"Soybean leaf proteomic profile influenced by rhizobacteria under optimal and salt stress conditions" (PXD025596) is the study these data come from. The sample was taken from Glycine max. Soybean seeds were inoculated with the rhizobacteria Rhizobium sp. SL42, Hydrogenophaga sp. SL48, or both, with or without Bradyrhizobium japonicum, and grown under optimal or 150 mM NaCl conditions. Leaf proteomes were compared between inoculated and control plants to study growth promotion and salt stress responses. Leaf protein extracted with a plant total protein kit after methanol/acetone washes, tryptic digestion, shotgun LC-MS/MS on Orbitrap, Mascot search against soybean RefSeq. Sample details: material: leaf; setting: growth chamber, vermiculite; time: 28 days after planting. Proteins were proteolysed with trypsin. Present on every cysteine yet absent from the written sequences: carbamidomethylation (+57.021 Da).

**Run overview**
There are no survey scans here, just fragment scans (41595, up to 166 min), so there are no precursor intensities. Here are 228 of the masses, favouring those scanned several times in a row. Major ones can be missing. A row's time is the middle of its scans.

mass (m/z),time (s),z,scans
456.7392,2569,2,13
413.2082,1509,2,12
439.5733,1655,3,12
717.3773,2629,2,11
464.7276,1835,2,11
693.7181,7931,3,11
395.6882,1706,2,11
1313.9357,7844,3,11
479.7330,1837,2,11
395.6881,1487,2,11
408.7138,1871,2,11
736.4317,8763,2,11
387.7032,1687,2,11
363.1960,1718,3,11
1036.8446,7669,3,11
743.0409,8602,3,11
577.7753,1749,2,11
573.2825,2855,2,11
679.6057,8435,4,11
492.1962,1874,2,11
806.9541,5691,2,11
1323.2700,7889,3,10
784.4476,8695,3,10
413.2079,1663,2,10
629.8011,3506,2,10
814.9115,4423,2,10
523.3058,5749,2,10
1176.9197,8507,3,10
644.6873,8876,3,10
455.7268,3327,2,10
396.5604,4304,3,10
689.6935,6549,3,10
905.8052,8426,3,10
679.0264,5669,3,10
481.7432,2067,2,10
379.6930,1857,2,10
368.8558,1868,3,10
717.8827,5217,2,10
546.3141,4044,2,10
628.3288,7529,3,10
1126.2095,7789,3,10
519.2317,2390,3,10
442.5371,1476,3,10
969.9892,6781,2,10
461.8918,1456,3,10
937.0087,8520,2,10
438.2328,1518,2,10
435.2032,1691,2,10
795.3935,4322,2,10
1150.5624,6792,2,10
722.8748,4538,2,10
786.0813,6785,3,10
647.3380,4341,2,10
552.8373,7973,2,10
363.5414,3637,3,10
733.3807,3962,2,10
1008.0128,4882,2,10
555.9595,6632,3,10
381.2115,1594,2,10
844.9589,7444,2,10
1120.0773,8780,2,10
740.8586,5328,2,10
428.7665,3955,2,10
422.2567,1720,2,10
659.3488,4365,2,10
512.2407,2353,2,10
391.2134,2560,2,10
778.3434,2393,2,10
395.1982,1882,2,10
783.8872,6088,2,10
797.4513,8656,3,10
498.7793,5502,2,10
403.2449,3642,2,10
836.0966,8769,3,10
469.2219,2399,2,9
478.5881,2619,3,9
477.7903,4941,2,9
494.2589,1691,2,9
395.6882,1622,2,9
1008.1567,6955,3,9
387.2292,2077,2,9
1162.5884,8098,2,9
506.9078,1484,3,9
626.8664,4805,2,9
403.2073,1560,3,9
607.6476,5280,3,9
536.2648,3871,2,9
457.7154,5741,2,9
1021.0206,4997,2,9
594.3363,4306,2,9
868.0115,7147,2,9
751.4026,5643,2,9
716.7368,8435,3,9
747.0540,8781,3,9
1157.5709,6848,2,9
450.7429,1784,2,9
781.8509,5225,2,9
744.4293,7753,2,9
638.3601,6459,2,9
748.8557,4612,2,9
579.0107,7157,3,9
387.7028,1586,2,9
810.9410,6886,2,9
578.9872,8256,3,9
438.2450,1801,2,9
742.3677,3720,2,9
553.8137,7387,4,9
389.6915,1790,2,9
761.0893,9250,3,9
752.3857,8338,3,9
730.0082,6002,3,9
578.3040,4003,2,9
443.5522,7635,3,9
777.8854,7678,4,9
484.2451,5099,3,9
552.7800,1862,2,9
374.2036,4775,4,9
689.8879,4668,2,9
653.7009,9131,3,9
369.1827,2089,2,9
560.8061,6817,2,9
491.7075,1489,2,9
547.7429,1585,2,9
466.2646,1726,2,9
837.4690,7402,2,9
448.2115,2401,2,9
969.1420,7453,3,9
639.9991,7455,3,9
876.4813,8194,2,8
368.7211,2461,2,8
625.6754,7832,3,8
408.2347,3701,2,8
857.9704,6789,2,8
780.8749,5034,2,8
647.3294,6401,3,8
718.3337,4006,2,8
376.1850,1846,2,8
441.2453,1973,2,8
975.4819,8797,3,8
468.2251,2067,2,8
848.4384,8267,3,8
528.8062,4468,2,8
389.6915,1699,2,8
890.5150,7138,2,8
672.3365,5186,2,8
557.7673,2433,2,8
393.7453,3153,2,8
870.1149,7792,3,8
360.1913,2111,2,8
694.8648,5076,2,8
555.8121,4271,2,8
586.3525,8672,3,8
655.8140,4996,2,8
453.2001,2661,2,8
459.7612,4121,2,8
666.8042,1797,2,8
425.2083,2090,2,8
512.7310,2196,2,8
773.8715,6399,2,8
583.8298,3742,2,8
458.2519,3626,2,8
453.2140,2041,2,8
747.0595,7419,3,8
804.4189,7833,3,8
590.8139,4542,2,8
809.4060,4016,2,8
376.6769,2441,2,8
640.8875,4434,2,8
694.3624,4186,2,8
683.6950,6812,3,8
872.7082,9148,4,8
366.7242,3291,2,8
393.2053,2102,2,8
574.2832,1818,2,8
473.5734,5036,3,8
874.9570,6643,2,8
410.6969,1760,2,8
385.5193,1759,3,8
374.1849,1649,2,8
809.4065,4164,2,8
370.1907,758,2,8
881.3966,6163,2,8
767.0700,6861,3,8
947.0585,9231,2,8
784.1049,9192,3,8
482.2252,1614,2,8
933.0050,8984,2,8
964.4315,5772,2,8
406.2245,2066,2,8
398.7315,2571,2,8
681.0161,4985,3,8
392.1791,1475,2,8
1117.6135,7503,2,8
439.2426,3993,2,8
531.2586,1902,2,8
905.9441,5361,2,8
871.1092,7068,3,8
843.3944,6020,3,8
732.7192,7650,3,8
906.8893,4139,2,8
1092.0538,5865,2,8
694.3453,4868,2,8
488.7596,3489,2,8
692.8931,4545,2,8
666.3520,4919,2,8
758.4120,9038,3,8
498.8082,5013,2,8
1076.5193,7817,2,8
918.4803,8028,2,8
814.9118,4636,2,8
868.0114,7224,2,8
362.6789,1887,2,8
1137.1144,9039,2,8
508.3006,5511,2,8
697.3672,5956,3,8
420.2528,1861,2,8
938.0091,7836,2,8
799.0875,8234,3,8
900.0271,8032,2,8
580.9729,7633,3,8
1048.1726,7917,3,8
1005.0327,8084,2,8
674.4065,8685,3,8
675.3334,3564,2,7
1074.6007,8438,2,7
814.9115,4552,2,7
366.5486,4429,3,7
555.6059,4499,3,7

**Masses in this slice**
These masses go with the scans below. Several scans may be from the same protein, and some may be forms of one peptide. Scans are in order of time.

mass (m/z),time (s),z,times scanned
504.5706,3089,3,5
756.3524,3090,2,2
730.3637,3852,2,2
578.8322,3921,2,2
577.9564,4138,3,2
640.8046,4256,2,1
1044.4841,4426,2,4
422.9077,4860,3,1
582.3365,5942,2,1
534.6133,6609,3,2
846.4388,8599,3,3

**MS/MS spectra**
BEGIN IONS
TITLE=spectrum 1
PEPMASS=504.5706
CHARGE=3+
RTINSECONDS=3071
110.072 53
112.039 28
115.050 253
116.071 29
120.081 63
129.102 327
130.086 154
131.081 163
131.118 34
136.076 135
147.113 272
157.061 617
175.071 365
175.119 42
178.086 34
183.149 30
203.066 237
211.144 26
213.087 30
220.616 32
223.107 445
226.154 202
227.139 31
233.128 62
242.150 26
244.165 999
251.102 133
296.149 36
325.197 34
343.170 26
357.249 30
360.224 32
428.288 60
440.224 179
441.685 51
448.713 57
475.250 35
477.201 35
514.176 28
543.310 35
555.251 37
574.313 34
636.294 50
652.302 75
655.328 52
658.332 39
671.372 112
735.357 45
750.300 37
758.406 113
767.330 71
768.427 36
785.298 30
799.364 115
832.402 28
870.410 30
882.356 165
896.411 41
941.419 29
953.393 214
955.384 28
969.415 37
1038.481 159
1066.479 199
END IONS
Proposed sequence: SDPARDPDDDALPK (99%)
Source protein: Outer envelope membrane protein 7 (LOC100527604, C6T4V0)
Annotation: y1-H2O at 129.102; y1-NH3 at 130.086; y1 at 147.113; a2 at 175.071; b2 at 203.066; y2-H2O at 226.154; y2-NH3 at 227.139; y2 at 244.165; internal PAR at 325.197; internal ARD at 343.170; y3 at 357.249; y4 at 428.288; internal DPAR at 440.224; internal PDDDA at 514.176; y5 at 543.310; internal PARDPD at 652.302; y12^2+ at 655.328; y6 at 658.332; y8 at 870.410

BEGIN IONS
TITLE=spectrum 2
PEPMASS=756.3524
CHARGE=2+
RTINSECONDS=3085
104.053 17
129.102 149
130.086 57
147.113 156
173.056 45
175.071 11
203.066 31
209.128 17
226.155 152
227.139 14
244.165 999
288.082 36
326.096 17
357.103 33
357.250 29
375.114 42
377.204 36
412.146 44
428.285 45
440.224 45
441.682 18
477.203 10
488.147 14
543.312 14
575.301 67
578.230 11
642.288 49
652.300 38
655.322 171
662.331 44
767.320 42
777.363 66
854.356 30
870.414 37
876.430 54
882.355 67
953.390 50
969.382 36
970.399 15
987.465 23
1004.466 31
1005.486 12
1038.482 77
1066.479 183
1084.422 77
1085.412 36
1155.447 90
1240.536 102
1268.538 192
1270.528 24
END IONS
The same neutral mass as scan 1, in a different charge state and at about the same time. Shared peaks include that scan's b2, y1, y2, y3, y4, y5, y8 and y12^2+.
Proposed sequence: SDPARDPDDDALPK (99%)
Source protein: Outer envelope membrane protein 7 (LOC100527604, C6T4V0)
Annotation: y1-H2O at 129.102; y1-NH3 at 130.086; y1 at 147.113; a2 at 175.071; b2 at 203.066; y2-H2O at 226.155; y2-NH3 at 227.139; y2 at 244.165; y3 at 357.250; y4 at 428.285; internal DPAR at 440.224; y5 at 543.312; b11^2+ at 578.230; b6 at 642.288; internal PARDPD at 652.300; y12^2+ at 655.322; b8 at 854.356; y8 at 870.414; b9 at 969.382; b10 at 1084.422; b11 at 1155.447; a12 at 1240.536; b12 at 1268.538

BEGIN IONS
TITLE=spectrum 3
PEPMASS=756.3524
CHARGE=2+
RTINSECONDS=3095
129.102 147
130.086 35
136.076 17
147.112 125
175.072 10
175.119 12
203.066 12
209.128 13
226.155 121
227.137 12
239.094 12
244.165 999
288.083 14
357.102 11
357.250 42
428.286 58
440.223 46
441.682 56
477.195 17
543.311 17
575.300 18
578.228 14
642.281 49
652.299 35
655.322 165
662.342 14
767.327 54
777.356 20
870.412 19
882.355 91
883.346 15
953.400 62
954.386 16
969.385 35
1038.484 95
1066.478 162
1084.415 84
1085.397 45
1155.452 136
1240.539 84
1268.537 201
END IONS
The same precursor as scan 2 and at about the same time. Shared peaks include scan 2's b12, y1, y2, y3, y4, y5, y8 and y12^2+.
Proposed sequence: SDPARDPDDDALPK (99%)
Source protein: Outer envelope membrane protein 7 (LOC100527604, C6T4V0)
Annotation: y1-H2O at 129.102; y1-NH3 at 130.086; y1 at 147.112; a2 at 175.072; b2 at 203.066; y2-H2O at 226.155; y2-NH3 at 227.137; y2 at 244.165; y3 at 357.250; y4 at 428.286; internal DPAR at 440.223; y5 at 543.311; b11^2+ at 578.228; b6 at 642.281; internal PARDPD at 652.299; y12^2+ at 655.322; y8 at 870.412; b9 at 969.385; b10 at 1084.415; b11 at 1155.452; a12 at 1240.539; b12 at 1268.537

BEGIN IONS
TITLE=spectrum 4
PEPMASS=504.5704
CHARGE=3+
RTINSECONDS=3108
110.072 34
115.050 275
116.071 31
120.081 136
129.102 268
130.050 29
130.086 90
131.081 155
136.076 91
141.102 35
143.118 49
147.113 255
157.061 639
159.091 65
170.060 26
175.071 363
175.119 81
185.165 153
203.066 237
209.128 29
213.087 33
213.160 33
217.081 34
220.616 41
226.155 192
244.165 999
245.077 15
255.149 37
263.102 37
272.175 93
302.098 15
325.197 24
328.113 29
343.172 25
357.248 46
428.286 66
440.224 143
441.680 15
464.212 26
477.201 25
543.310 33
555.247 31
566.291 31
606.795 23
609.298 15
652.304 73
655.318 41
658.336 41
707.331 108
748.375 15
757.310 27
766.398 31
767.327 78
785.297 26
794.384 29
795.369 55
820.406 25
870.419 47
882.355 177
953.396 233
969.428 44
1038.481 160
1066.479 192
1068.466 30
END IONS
The same precursor as scan 1. Recurring here: that scan's y1, y2, y3, y4, y5, y6, y8 and y12^2+.
Proposed sequence: SDPARDPDDDALPK (99%)
Source protein: Outer envelope membrane protein 7 (LOC100527604, C6T4V0)
Annotation: y1-H2O at 129.102; y1-NH3 at 130.086; y1 at 147.113; a2 at 175.071; b2 at 203.066; y2-H2O at 226.155; y2 at 244.165; internal DDA at 302.098; internal PAR at 325.197; internal DPD at 328.113; internal ARD at 343.172; y3 at 357.248; y4 at 428.286; internal DPAR at 440.224; y5 at 543.310; y11^2+ at 606.795; internal PARDPD at 652.304; y12^2+ at 655.318; y6 at 658.336; y8 at 870.419

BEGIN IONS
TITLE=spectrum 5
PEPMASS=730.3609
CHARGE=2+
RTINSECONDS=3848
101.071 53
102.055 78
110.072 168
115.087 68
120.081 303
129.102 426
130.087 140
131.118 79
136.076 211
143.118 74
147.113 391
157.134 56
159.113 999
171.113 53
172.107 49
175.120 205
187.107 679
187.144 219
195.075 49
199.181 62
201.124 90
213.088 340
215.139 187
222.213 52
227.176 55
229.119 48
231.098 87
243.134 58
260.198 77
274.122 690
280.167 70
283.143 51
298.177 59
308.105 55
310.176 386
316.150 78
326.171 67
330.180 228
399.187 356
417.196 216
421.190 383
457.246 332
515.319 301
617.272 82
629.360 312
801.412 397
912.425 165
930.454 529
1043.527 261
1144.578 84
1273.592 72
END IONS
Proposed sequence: SVETIEGDGGPGTIK (99%)
Source protein: Bet v I/Major latex protein domain-containing protein (GLYMA_17G030100, I1MRM5)
Annotation: immonium E at 102.055; y1-H2O at 129.102; y1-NH3 at 130.087; y1 at 147.113; a2 at 159.113; b2 at 187.107; internal TI-CO at 187.144; internal VE-CO at 201.124; internal ET-H2O at 213.088; internal TI at 215.139; internal VE at 229.119; internal ET at 231.098; internal IE at 243.134; y2 at 260.198; b3 at 316.150; b4-H2O at 399.187; b4 at 417.196; y5 at 515.319; y7 at 629.360; y9 at 801.412; y10 at 930.454; y11 at 1043.527; y12 at 1144.578

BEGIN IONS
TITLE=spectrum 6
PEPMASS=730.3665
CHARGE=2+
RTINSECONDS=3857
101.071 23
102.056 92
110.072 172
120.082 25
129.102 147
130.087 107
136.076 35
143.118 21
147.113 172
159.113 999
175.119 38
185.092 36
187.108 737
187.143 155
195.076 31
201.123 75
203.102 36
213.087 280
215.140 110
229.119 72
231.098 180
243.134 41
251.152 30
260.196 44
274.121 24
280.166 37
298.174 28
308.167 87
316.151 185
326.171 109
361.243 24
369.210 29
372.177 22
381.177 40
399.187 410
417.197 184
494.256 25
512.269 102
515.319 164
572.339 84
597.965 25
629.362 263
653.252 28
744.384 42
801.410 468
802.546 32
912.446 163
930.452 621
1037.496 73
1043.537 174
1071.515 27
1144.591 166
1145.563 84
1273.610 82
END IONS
Same precursor as scan 5 and at about the same time. Recurring here: that scan's y1, y2, y5, y7, y9, y10, y11 and y12.
Proposed sequence: SVETIEGDGGPGTIK (99%)
Source protein: Bet v I/Major latex protein domain-containing protein (GLYMA_17G030100, I1MRM5)
Annotation: immonium E at 102.056; y1-H2O at 129.102; y1-NH3 at 130.087; y1 at 147.113; a2 at 159.113; b2 at 187.108; internal TI-CO at 187.143; internal VE-CO at 201.123; internal ET-CO at 203.102; internal ET-H2O at 213.087; internal TI at 215.140; internal VE at 229.119; internal ET at 231.098; internal IE at 243.134; y2 at 260.196; b3 at 316.151; y3 at 361.243; internal PGTI at 369.210; b4-H2O at 399.187; b4 at 417.197; b5-H2O at 512.269; y5 at 515.319; y6 at 572.339; y7 at 629.362; y8 at 744.384; y9 at 801.410; y10-H2O at 912.446; y10 at 930.452; y11 at 1043.537; y12 at 1144.591

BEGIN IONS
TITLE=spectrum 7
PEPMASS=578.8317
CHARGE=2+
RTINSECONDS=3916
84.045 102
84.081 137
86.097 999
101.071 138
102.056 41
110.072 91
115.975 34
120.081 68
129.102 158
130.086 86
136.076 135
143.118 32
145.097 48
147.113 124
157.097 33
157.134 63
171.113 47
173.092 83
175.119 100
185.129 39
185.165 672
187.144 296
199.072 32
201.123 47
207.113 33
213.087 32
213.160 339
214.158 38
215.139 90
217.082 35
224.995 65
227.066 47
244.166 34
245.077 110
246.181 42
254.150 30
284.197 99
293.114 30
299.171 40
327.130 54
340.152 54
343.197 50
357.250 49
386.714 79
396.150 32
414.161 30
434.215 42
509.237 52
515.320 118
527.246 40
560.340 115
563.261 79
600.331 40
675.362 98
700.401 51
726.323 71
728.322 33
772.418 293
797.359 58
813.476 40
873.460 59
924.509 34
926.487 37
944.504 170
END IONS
Proposed sequence: LVATPDGGSIVK (99%)
Source protein: Bet v I/Major latex protein domain-containing protein (GLYMA_17G030100, I1MRM5)
Annotation: immonium K-NH3 at 84.081; immonium L/I at 86.097; y1-H2O at 129.102; y1-NH3 at 130.086; internal VA-CO at 143.118; internal AT-CO at 145.097; y1 at 147.113; internal VA at 171.113; internal AT at 173.092; a2 at 185.165; internal SI at 201.123; internal PD at 213.087; b2 at 213.160; y2 at 246.181; b3 at 284.197; internal PDGG at 327.130; y8^2+ at 386.714; internal PDGGS at 414.161; internal PDGGSI at 527.246; y6 at 560.340; y7 at 675.362; y8 at 772.418; y9 at 873.460; y10-H2O at 926.487; y10 at 944.504

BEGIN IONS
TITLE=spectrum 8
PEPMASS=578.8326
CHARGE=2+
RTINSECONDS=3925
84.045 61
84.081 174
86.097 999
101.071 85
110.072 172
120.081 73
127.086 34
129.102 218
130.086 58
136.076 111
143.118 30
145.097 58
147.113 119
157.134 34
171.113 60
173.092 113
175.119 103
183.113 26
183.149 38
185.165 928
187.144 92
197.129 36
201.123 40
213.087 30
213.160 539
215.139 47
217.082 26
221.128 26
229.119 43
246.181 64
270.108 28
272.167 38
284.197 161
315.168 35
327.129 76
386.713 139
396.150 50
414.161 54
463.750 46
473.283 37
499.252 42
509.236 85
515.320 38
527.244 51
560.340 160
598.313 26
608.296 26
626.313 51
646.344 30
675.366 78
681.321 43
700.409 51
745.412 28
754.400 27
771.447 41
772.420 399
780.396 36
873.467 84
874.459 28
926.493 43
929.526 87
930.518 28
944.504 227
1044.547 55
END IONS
The same precursor as scan 7 and at about the same time. Shared peaks include scan 7's y1, y2, y6, y7, y8, y8^2+, y9 and y10.
Proposed sequence: LVATPDGGSIVK (99%)
Source protein: Bet v I/Major latex protein domain-containing protein (GLYMA_17G030100, I1MRM5)
Annotation: immonium K-NH3 at 84.081; immonium L/I at 86.097; y1-H2O at 129.102; y1-NH3 at 130.086; internal VA-CO at 143.118; internal AT-CO at 145.097; y1 at 147.113; internal VA at 171.113; internal AT at 173.092; internal SI-H2O at 183.113; a2 at 185.165; internal SI at 201.123; internal PD at 213.087; b2 at 213.160; y2 at 246.181; internal PDG at 270.108; b3 at 284.197; internal GGSI at 315.168; internal PDGG at 327.129; y8^2+ at 386.713; internal PDGGS at 414.161; y10-H2O^2+ at 463.750; internal PDGGSI at 527.244; y6 at 560.340; y7 at 675.366; y8 at 772.420; b9-H2O at 780.396; y9 at 873.467; y10-H2O at 926.493; y10 at 944.504

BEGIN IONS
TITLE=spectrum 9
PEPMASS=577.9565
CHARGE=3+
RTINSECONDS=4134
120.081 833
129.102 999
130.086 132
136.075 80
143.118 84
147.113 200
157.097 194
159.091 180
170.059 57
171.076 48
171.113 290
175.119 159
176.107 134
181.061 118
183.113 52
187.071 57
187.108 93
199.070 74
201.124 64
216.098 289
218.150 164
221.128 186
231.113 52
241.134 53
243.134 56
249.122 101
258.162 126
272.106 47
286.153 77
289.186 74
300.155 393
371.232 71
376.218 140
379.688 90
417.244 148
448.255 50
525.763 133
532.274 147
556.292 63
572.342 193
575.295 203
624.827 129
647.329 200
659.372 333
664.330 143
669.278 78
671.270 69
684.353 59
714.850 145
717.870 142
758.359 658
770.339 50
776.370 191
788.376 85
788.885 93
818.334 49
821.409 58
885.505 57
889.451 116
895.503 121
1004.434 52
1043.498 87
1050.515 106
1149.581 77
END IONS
Proposed sequence: GVFTSESEHVSPVSAAK (99%)
Source protein: Bet v I/Major latex protein domain-containing protein (GLYMA_17G030100, I1MRM5)
Annotation: immonium F at 120.081; a2 at 129.102; y1-NH3 at 130.086; y1 at 147.113; b2 at 157.097; internal VS at 187.108; y2-NH3 at 201.124; y2 at 218.150; internal FT-CO at 221.128; internal FT-H2O at 231.113; internal FT at 249.122; b3-H2O at 286.153; y3 at 289.186; y4 at 376.218; y9^2+ at 448.255; y11^2+ at 556.292; y6 at 572.342; y7 at 659.372; y13^2+ at 664.330; y14^2+ at 714.850; y15^2+ at 788.376; y9 at 895.503

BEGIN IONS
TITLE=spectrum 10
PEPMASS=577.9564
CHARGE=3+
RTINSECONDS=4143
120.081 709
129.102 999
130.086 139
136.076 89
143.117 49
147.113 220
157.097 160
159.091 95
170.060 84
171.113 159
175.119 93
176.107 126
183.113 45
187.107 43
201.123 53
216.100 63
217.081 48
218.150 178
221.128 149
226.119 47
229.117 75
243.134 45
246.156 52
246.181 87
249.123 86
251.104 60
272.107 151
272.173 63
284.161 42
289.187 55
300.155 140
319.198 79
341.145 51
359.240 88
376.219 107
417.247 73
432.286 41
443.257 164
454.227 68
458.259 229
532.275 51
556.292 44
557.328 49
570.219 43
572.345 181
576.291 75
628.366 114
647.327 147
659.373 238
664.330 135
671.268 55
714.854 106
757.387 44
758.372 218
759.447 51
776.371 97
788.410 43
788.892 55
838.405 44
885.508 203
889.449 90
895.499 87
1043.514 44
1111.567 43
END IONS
The same precursor as scan 9 and at about the same time. Shared peaks include scan 9's y3, y4, y6, y7, y9, y11^2+, y13^2+ and y14^2+.
Proposed sequence: GVFTSESEHVSPVSAAK (99%)
Source protein: Bet v I/Major latex protein domain-containing protein (GLYMA_17G030100, I1MRM5)
Annotation: immonium F at 120.081; a2 at 129.102; y1-NH3 at 130.086; y1 at 147.113; b2 at 157.097; internal VS at 187.107; y2-NH3 at 201.123; internal SE at 217.081; y2 at 218.150; internal FT-CO at 221.128; internal FT at 249.123; internal VSP at 284.161; y3 at 289.187; y4 at 376.219; y5-NH3 at 458.259; y11^2+ at 556.292; y6 at 572.345; y7 at 659.373; y13^2+ at 664.330; y14^2+ at 714.854; y9 at 895.499; y11 at 1111.567

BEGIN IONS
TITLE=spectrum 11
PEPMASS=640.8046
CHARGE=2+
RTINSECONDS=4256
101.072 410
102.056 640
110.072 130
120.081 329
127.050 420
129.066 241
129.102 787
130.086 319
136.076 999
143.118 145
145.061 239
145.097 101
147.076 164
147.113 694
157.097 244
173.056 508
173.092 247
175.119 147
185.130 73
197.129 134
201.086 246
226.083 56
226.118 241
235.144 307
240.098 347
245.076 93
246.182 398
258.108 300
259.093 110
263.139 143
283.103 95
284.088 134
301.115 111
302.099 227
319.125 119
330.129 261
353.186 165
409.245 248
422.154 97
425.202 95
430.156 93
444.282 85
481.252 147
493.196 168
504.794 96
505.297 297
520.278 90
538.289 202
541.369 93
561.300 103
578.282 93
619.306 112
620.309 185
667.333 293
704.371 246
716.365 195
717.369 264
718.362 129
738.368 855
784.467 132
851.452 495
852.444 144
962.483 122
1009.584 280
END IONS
Proposed sequence: GDEQLAEEYVK (99%)
Source protein: Bet v I/Major latex protein domain-containing protein (GLYMA_17G030100, I1MRM5)
Annotation: immonium Q at 101.072; immonium E at 102.056; y1-H2O at 129.102; y1-NH3 at 130.086; immonium Y at 136.076; a2 at 145.061; y1 at 147.113; b2 at 173.056; y2 at 246.182; b3-H2O at 284.088; b3 at 302.099; internal AEE at 330.129; y3 at 409.245; internal EEY at 422.154; b4 at 430.156; y8-H2O^2+ at 481.252; internal AEEY at 493.196; y4-H2O at 520.278; y4 at 538.289; y5 at 667.333; y6 at 738.368; y7 at 851.452; y8-NH3 at 962.483

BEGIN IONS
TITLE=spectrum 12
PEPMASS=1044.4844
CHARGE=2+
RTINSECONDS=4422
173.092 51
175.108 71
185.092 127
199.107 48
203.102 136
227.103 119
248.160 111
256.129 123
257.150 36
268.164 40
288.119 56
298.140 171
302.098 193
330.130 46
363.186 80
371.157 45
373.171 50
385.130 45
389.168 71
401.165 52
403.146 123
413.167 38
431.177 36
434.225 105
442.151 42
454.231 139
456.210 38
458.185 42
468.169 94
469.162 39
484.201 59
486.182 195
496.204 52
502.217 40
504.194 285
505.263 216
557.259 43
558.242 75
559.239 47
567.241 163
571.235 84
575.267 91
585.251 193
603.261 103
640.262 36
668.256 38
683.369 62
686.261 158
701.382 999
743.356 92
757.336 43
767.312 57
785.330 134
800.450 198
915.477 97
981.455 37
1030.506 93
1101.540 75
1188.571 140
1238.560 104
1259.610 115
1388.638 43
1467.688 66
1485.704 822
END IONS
Proposed sequence: TTADDVPEASADDVPVAADTK (99%)
Source protein: Outer envelope membrane protein 7 (LOC100527604, C6T4V0)
Annotation: internal TA at 173.092; a2 at 175.108; b2-H2O at 185.092; internal PE-CO at 199.107; b2 at 203.102; internal PE at 227.103; y2 at 248.160; b3-H2O at 256.129; internal PVA at 268.164; internal TAD at 288.119; internal PEA at 298.140; internal ADD at 302.098; internal DDV at 330.130; y3 at 363.186; b4-H2O at 371.157; b4 at 389.168; internal ADDV at 401.165; internal TADD at 403.146; y4 at 434.225; internal PVAAD at 454.231; internal PEASA at 456.210; b5-H2O at 486.182; b5 at 504.194; y5 at 505.263; internal PEASAD at 571.235; a6 at 575.267; b6-H2O at 585.251; b6 at 603.261; y7-H2O at 683.369; y7 at 701.382; y15^2+ at 743.356; y8 at 800.450; y9 at 915.477; y10 at 1030.506; y11 at 1101.540; y12 at 1188.571; y13 at 1259.610; y15-H2O at 1467.688; y15 at 1485.704

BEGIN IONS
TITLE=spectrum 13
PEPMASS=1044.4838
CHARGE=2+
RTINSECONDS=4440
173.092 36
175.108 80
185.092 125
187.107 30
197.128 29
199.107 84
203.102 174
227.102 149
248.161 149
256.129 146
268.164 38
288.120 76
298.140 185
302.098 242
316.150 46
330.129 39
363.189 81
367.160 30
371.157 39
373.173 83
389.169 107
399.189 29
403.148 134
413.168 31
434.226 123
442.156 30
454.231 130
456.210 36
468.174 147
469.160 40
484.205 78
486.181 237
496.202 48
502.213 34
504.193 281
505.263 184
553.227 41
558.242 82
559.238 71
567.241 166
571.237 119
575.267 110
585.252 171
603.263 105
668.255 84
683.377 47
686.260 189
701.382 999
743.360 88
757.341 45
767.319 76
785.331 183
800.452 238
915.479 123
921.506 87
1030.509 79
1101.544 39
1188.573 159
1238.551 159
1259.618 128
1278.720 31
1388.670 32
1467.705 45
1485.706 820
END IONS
Same precursor as scan 12 and at about the same time. Shared peaks include that scan's y8, y9, y10, y11, y12, y13, y15 and y15^2+.
Proposed sequence: TTADDVPEASADDVPVAADTK (99%)
Source protein: Outer envelope membrane protein 7 (LOC100527604, C6T4V0)
Annotation: internal TA at 173.092; a2 at 175.108; b2-H2O at 185.092; internal VP at 197.128; internal PE-CO at 199.107; b2 at 203.102; internal PE at 227.102; y2 at 248.161; b3-H2O at 256.129; internal PVA at 268.164; internal TAD at 288.120; internal PEA at 298.140; internal ADD at 302.098; internal DDV at 330.129; y3 at 363.189; b4-H2O at 371.157; b4 at 389.169; internal TADD at 403.148; y4 at 434.226; internal PVAAD at 454.231; internal PEASA at 456.210; b5-H2O at 486.181; b5 at 504.193; y5 at 505.263; internal PEASAD at 571.237; a6 at 575.267; b6-H2O at 585.252; b6 at 603.263; y7-H2O at 683.377; y7 at 701.382; y15^2+ at 743.360; y8 at 800.452; y9 at 915.479; y10 at 1030.509; y11 at 1101.544; y12 at 1188.573; y13 at 1259.618; y14 at 1388.670; y15-H2O at 1467.705; y15 at 1485.706

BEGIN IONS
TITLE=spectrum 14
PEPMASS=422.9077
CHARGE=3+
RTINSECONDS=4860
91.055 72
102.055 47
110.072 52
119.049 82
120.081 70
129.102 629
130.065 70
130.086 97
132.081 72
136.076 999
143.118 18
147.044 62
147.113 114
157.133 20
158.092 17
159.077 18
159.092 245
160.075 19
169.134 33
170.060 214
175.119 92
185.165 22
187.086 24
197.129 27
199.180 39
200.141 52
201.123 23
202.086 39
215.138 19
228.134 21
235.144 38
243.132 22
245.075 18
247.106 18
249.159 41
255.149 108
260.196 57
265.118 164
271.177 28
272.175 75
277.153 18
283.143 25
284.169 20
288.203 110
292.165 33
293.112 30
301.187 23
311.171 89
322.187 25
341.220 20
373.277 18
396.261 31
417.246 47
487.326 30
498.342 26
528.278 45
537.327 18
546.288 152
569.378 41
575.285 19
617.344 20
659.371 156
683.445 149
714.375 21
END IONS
Proposed sequence: YEYKPVNLLK (99%)
Source protein: glutathione transferase (GSTZ3, Q9FQD3)
Annotation: immonium E at 102.055; y1-H2O at 129.102; y1-NH3 at 130.086; immonium Y at 136.076; y1 at 147.113; y2 at 260.196; a2 at 265.118; b2 at 293.112; internal PVN at 311.171; internal NLL at 341.220; y3 at 373.277; y4 at 487.326; y6 at 683.445

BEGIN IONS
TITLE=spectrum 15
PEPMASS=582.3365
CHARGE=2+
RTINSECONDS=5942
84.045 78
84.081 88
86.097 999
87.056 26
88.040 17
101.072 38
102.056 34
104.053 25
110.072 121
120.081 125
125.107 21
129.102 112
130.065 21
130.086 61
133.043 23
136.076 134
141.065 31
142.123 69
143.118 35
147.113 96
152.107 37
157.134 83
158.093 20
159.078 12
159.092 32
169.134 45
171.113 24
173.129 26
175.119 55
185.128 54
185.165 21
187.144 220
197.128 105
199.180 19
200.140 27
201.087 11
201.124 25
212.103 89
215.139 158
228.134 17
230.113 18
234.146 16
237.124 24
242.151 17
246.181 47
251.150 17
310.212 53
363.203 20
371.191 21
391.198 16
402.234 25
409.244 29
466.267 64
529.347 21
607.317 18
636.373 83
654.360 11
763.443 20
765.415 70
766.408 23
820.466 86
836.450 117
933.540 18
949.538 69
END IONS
Proposed sequence: LTLAEGLGYVK (99%)
Source protein: Bet v I/Major latex protein domain-containing protein (GLYMA_17G030100, I1MRM5)
Annotation: immonium E-H2O at 84.045; immonium K-NH3 at 84.081; immonium L/I at 86.097; immonium E at 102.056; y1-H2O at 129.102; y1-NH3 at 130.086; immonium Y at 136.076; internal GL-CO at 143.118; y1 at 147.113; internal LA-CO at 157.134; internal GL at 171.113; internal LA at 185.128; a2 at 187.144; b2-H2O at 197.128; internal AE at 201.087; b2 at 215.139; internal GLG at 228.134; y2 at 246.181; b3-H2O at 310.212; internal LAEG at 371.191; internal GLGY at 391.198; y3 at 409.244; y4 at 466.267; y6 at 636.373; y7 at 765.415; y8 at 836.450; y9 at 949.538

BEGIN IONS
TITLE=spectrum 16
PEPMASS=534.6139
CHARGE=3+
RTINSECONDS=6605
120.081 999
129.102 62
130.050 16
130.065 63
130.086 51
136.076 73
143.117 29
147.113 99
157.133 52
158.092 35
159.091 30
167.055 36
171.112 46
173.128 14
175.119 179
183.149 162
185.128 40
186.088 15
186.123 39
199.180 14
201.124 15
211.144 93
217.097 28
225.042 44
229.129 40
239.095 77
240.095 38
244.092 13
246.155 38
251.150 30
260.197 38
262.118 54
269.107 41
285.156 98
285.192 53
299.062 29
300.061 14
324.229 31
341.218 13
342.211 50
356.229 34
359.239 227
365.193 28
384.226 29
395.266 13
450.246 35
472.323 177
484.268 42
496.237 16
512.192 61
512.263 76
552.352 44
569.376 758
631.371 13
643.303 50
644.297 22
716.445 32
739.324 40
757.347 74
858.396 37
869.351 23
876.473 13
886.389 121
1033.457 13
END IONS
Proposed sequence: FNIHMNEFPILAR (99%)
Source protein: glutathione transferase (GSTZ3, Q9FQD3)
Annotation: immonium F at 120.081; internal LA-CO at 157.133; y1-NH3 at 158.092; y1 at 175.119; internal PI-CO at 183.149; internal LA at 185.128; internal PI at 211.144; y2-NH3 at 229.129; internal NE at 244.092; y2 at 246.155; internal IH at 251.150; b2 at 262.118; internal HM at 269.107; y5^2+ at 285.192; internal PIL at 324.229; y3-NH3 at 342.211; y3 at 359.239; internal NIH at 365.193; internal PILA at 395.266; y4 at 472.323; a4 at 484.268; internal NIHM at 496.237; internal HMNE at 512.192; b4 at 512.263; y5-NH3 at 552.352; y5 at 569.376; b5 at 643.303; y6 at 716.445; b6 at 757.347; a7 at 858.396; b7-NH3 at 869.351; b7 at 886.389; b8 at 1033.457

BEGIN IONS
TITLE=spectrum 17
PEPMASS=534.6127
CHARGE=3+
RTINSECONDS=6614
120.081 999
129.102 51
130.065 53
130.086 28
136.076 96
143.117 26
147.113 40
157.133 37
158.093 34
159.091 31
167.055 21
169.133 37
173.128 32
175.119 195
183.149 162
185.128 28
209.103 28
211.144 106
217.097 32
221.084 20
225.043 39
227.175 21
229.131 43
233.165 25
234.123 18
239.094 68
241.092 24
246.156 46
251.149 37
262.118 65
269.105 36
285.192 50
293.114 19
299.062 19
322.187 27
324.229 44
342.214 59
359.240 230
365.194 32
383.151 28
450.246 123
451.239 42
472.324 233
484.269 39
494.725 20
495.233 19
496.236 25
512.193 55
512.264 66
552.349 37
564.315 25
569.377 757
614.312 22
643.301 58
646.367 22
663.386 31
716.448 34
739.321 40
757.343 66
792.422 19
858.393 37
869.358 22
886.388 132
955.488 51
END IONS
The same precursor as scan 16 and at about the same time. Shared peaks include scan 16's b7, y1, y2, y3, y4, y5, y5^2+ and y6.
Proposed sequence: FNIHMNEFPILAR (99%)
Source protein: glutathione transferase (GSTZ3, Q9FQD3)
Annotation: immonium F at 120.081; internal LA-CO at 157.133; y1-NH3 at 158.093; y1 at 175.119; internal PI-CO at 183.149; internal LA at 185.128; internal PI at 211.144; internal IL at 227.175; y2-NH3 at 229.131; a2 at 234.123; y2 at 246.156; internal IH at 251.149; b2 at 262.118; internal HM at 269.105; y5^2+ at 285.192; internal PIL at 324.229; y3-NH3 at 342.214; y3 at 359.240; internal NIH at 365.194; internal HMN at 383.151; y4 at 472.324; a4 at 484.269; b4-NH3 at 495.233; internal NIHM at 496.236; internal HMNE at 512.193; b4 at 512.264; y5-NH3 at 552.349; y5 at 569.377; y10^2+ at 614.312; b5 at 643.301; y6 at 716.448; b6 at 757.343; a7 at 858.393; b7-NH3 at 869.358; b7 at 886.388

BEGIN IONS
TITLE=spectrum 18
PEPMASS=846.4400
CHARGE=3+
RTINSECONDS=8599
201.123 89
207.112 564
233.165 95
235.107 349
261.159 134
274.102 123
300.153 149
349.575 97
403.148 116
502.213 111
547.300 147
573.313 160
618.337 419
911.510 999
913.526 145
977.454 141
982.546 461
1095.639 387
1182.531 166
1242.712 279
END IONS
Proposed sequence: YATGDEVFLADIFLAPQLHAAFK (90%)
Source protein: glutathione transferase (GSTZ3, Q9FQD3)
Annotation: a2 at 207.112; internal FL-CO at 233.165; b2 at 235.107; internal FL at 261.159; internal TGD at 274.102; internal LAD at 300.153; internal TGDE at 403.148; internal PQLHA at 547.300; y5 at 573.313; internal PQLHAA at 618.337; y8 at 911.510; y9 at 982.546; y10 at 1095.639; b11 at 1182.531

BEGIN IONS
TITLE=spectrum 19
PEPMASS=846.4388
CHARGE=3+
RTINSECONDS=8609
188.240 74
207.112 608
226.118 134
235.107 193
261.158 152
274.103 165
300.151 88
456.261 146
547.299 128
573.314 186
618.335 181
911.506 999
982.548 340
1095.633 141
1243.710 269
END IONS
Same precursor as scan 18 and at about the same time. The peaks in common include that scan's b2, y5, y8, y9 and y10.
Proposed sequence: YATGDEVFLADIFLAPQLHAAFK (60%); or anything else (40%)
Source protein: glutathione transferase (GSTZ3, Q9FQD3), if the peptide is right
Annotation: a2 at 207.112; internal PQ at 226.118; b2 at 235.107; internal FL at 261.158; internal TGD at 274.103; y8^2+ at 456.261; internal PQLHA at 547.299; y5 at 573.314; internal PQLHAA at 618.335; y8 at 911.506; y9 at 982.548; y10 at 1095.633

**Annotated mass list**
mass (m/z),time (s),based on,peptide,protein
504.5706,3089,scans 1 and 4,SDPARDPDDDALPK,Outer envelope membrane protein 7 (C6T4V0)
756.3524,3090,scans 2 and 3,SDPARDPDDDALPK,Outer envelope membrane protein 7 (C6T4V0)
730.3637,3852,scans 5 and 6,SVETIEGDGGPGTIK,Bet v I/Major latex protein domain-containing protein (I1MRM5)
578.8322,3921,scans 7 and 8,LVATPDGGSIVK,Bet v I/Major latex protein domain-containing protein (I1MRM5)
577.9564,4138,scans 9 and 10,GVFTSESEHVSPVSAAK,Bet v I/Major latex protein domain-containing protein (I1MRM5)
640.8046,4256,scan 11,GDEQLAEEYVK,Bet v I/Major latex protein domain-containing protein (I1MRM5)
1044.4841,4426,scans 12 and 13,TTADDVPEASADDVPVAADTK,Outer envelope membrane protein 7 (C6T4V0)
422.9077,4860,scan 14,YEYKPVNLLK,GSTZ3
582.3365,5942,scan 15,LTLAEGLGYVK,Bet v I/Major latex protein domain-containing protein (I1MRM5)
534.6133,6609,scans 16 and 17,FNIHMNEFPILAR,GSTZ3
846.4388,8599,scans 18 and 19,YATGDEVFLADIFLAPQLHAAFK,GSTZ3

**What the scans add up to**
- Scans 1, 2, 3, 4, 12 and 13: 2 peptides of Outer envelope membrane protein 7 (LOC100527604, C6T4V0). These scans cover residues 39-73 of its 78 residues.
- Scans 5, 6, 7, 8, 9, 10, 11 and 15: 5 peptides of Bet v I/Major latex protein domain-containing protein (GLYMA_17G030100, I1MRM5). These scans cover residues 2-18, 41-55, 57-67, 103-114 and 123-133 of its 157 residues.
- Scans 14, 16, 17 and 18: 3 peptides of glutathione transferase (GSTZ3, Q9FQD3). These scans cover residues 35-44, 159-181 and 183-195 of its 219 residues. Scan 19 may belong here too.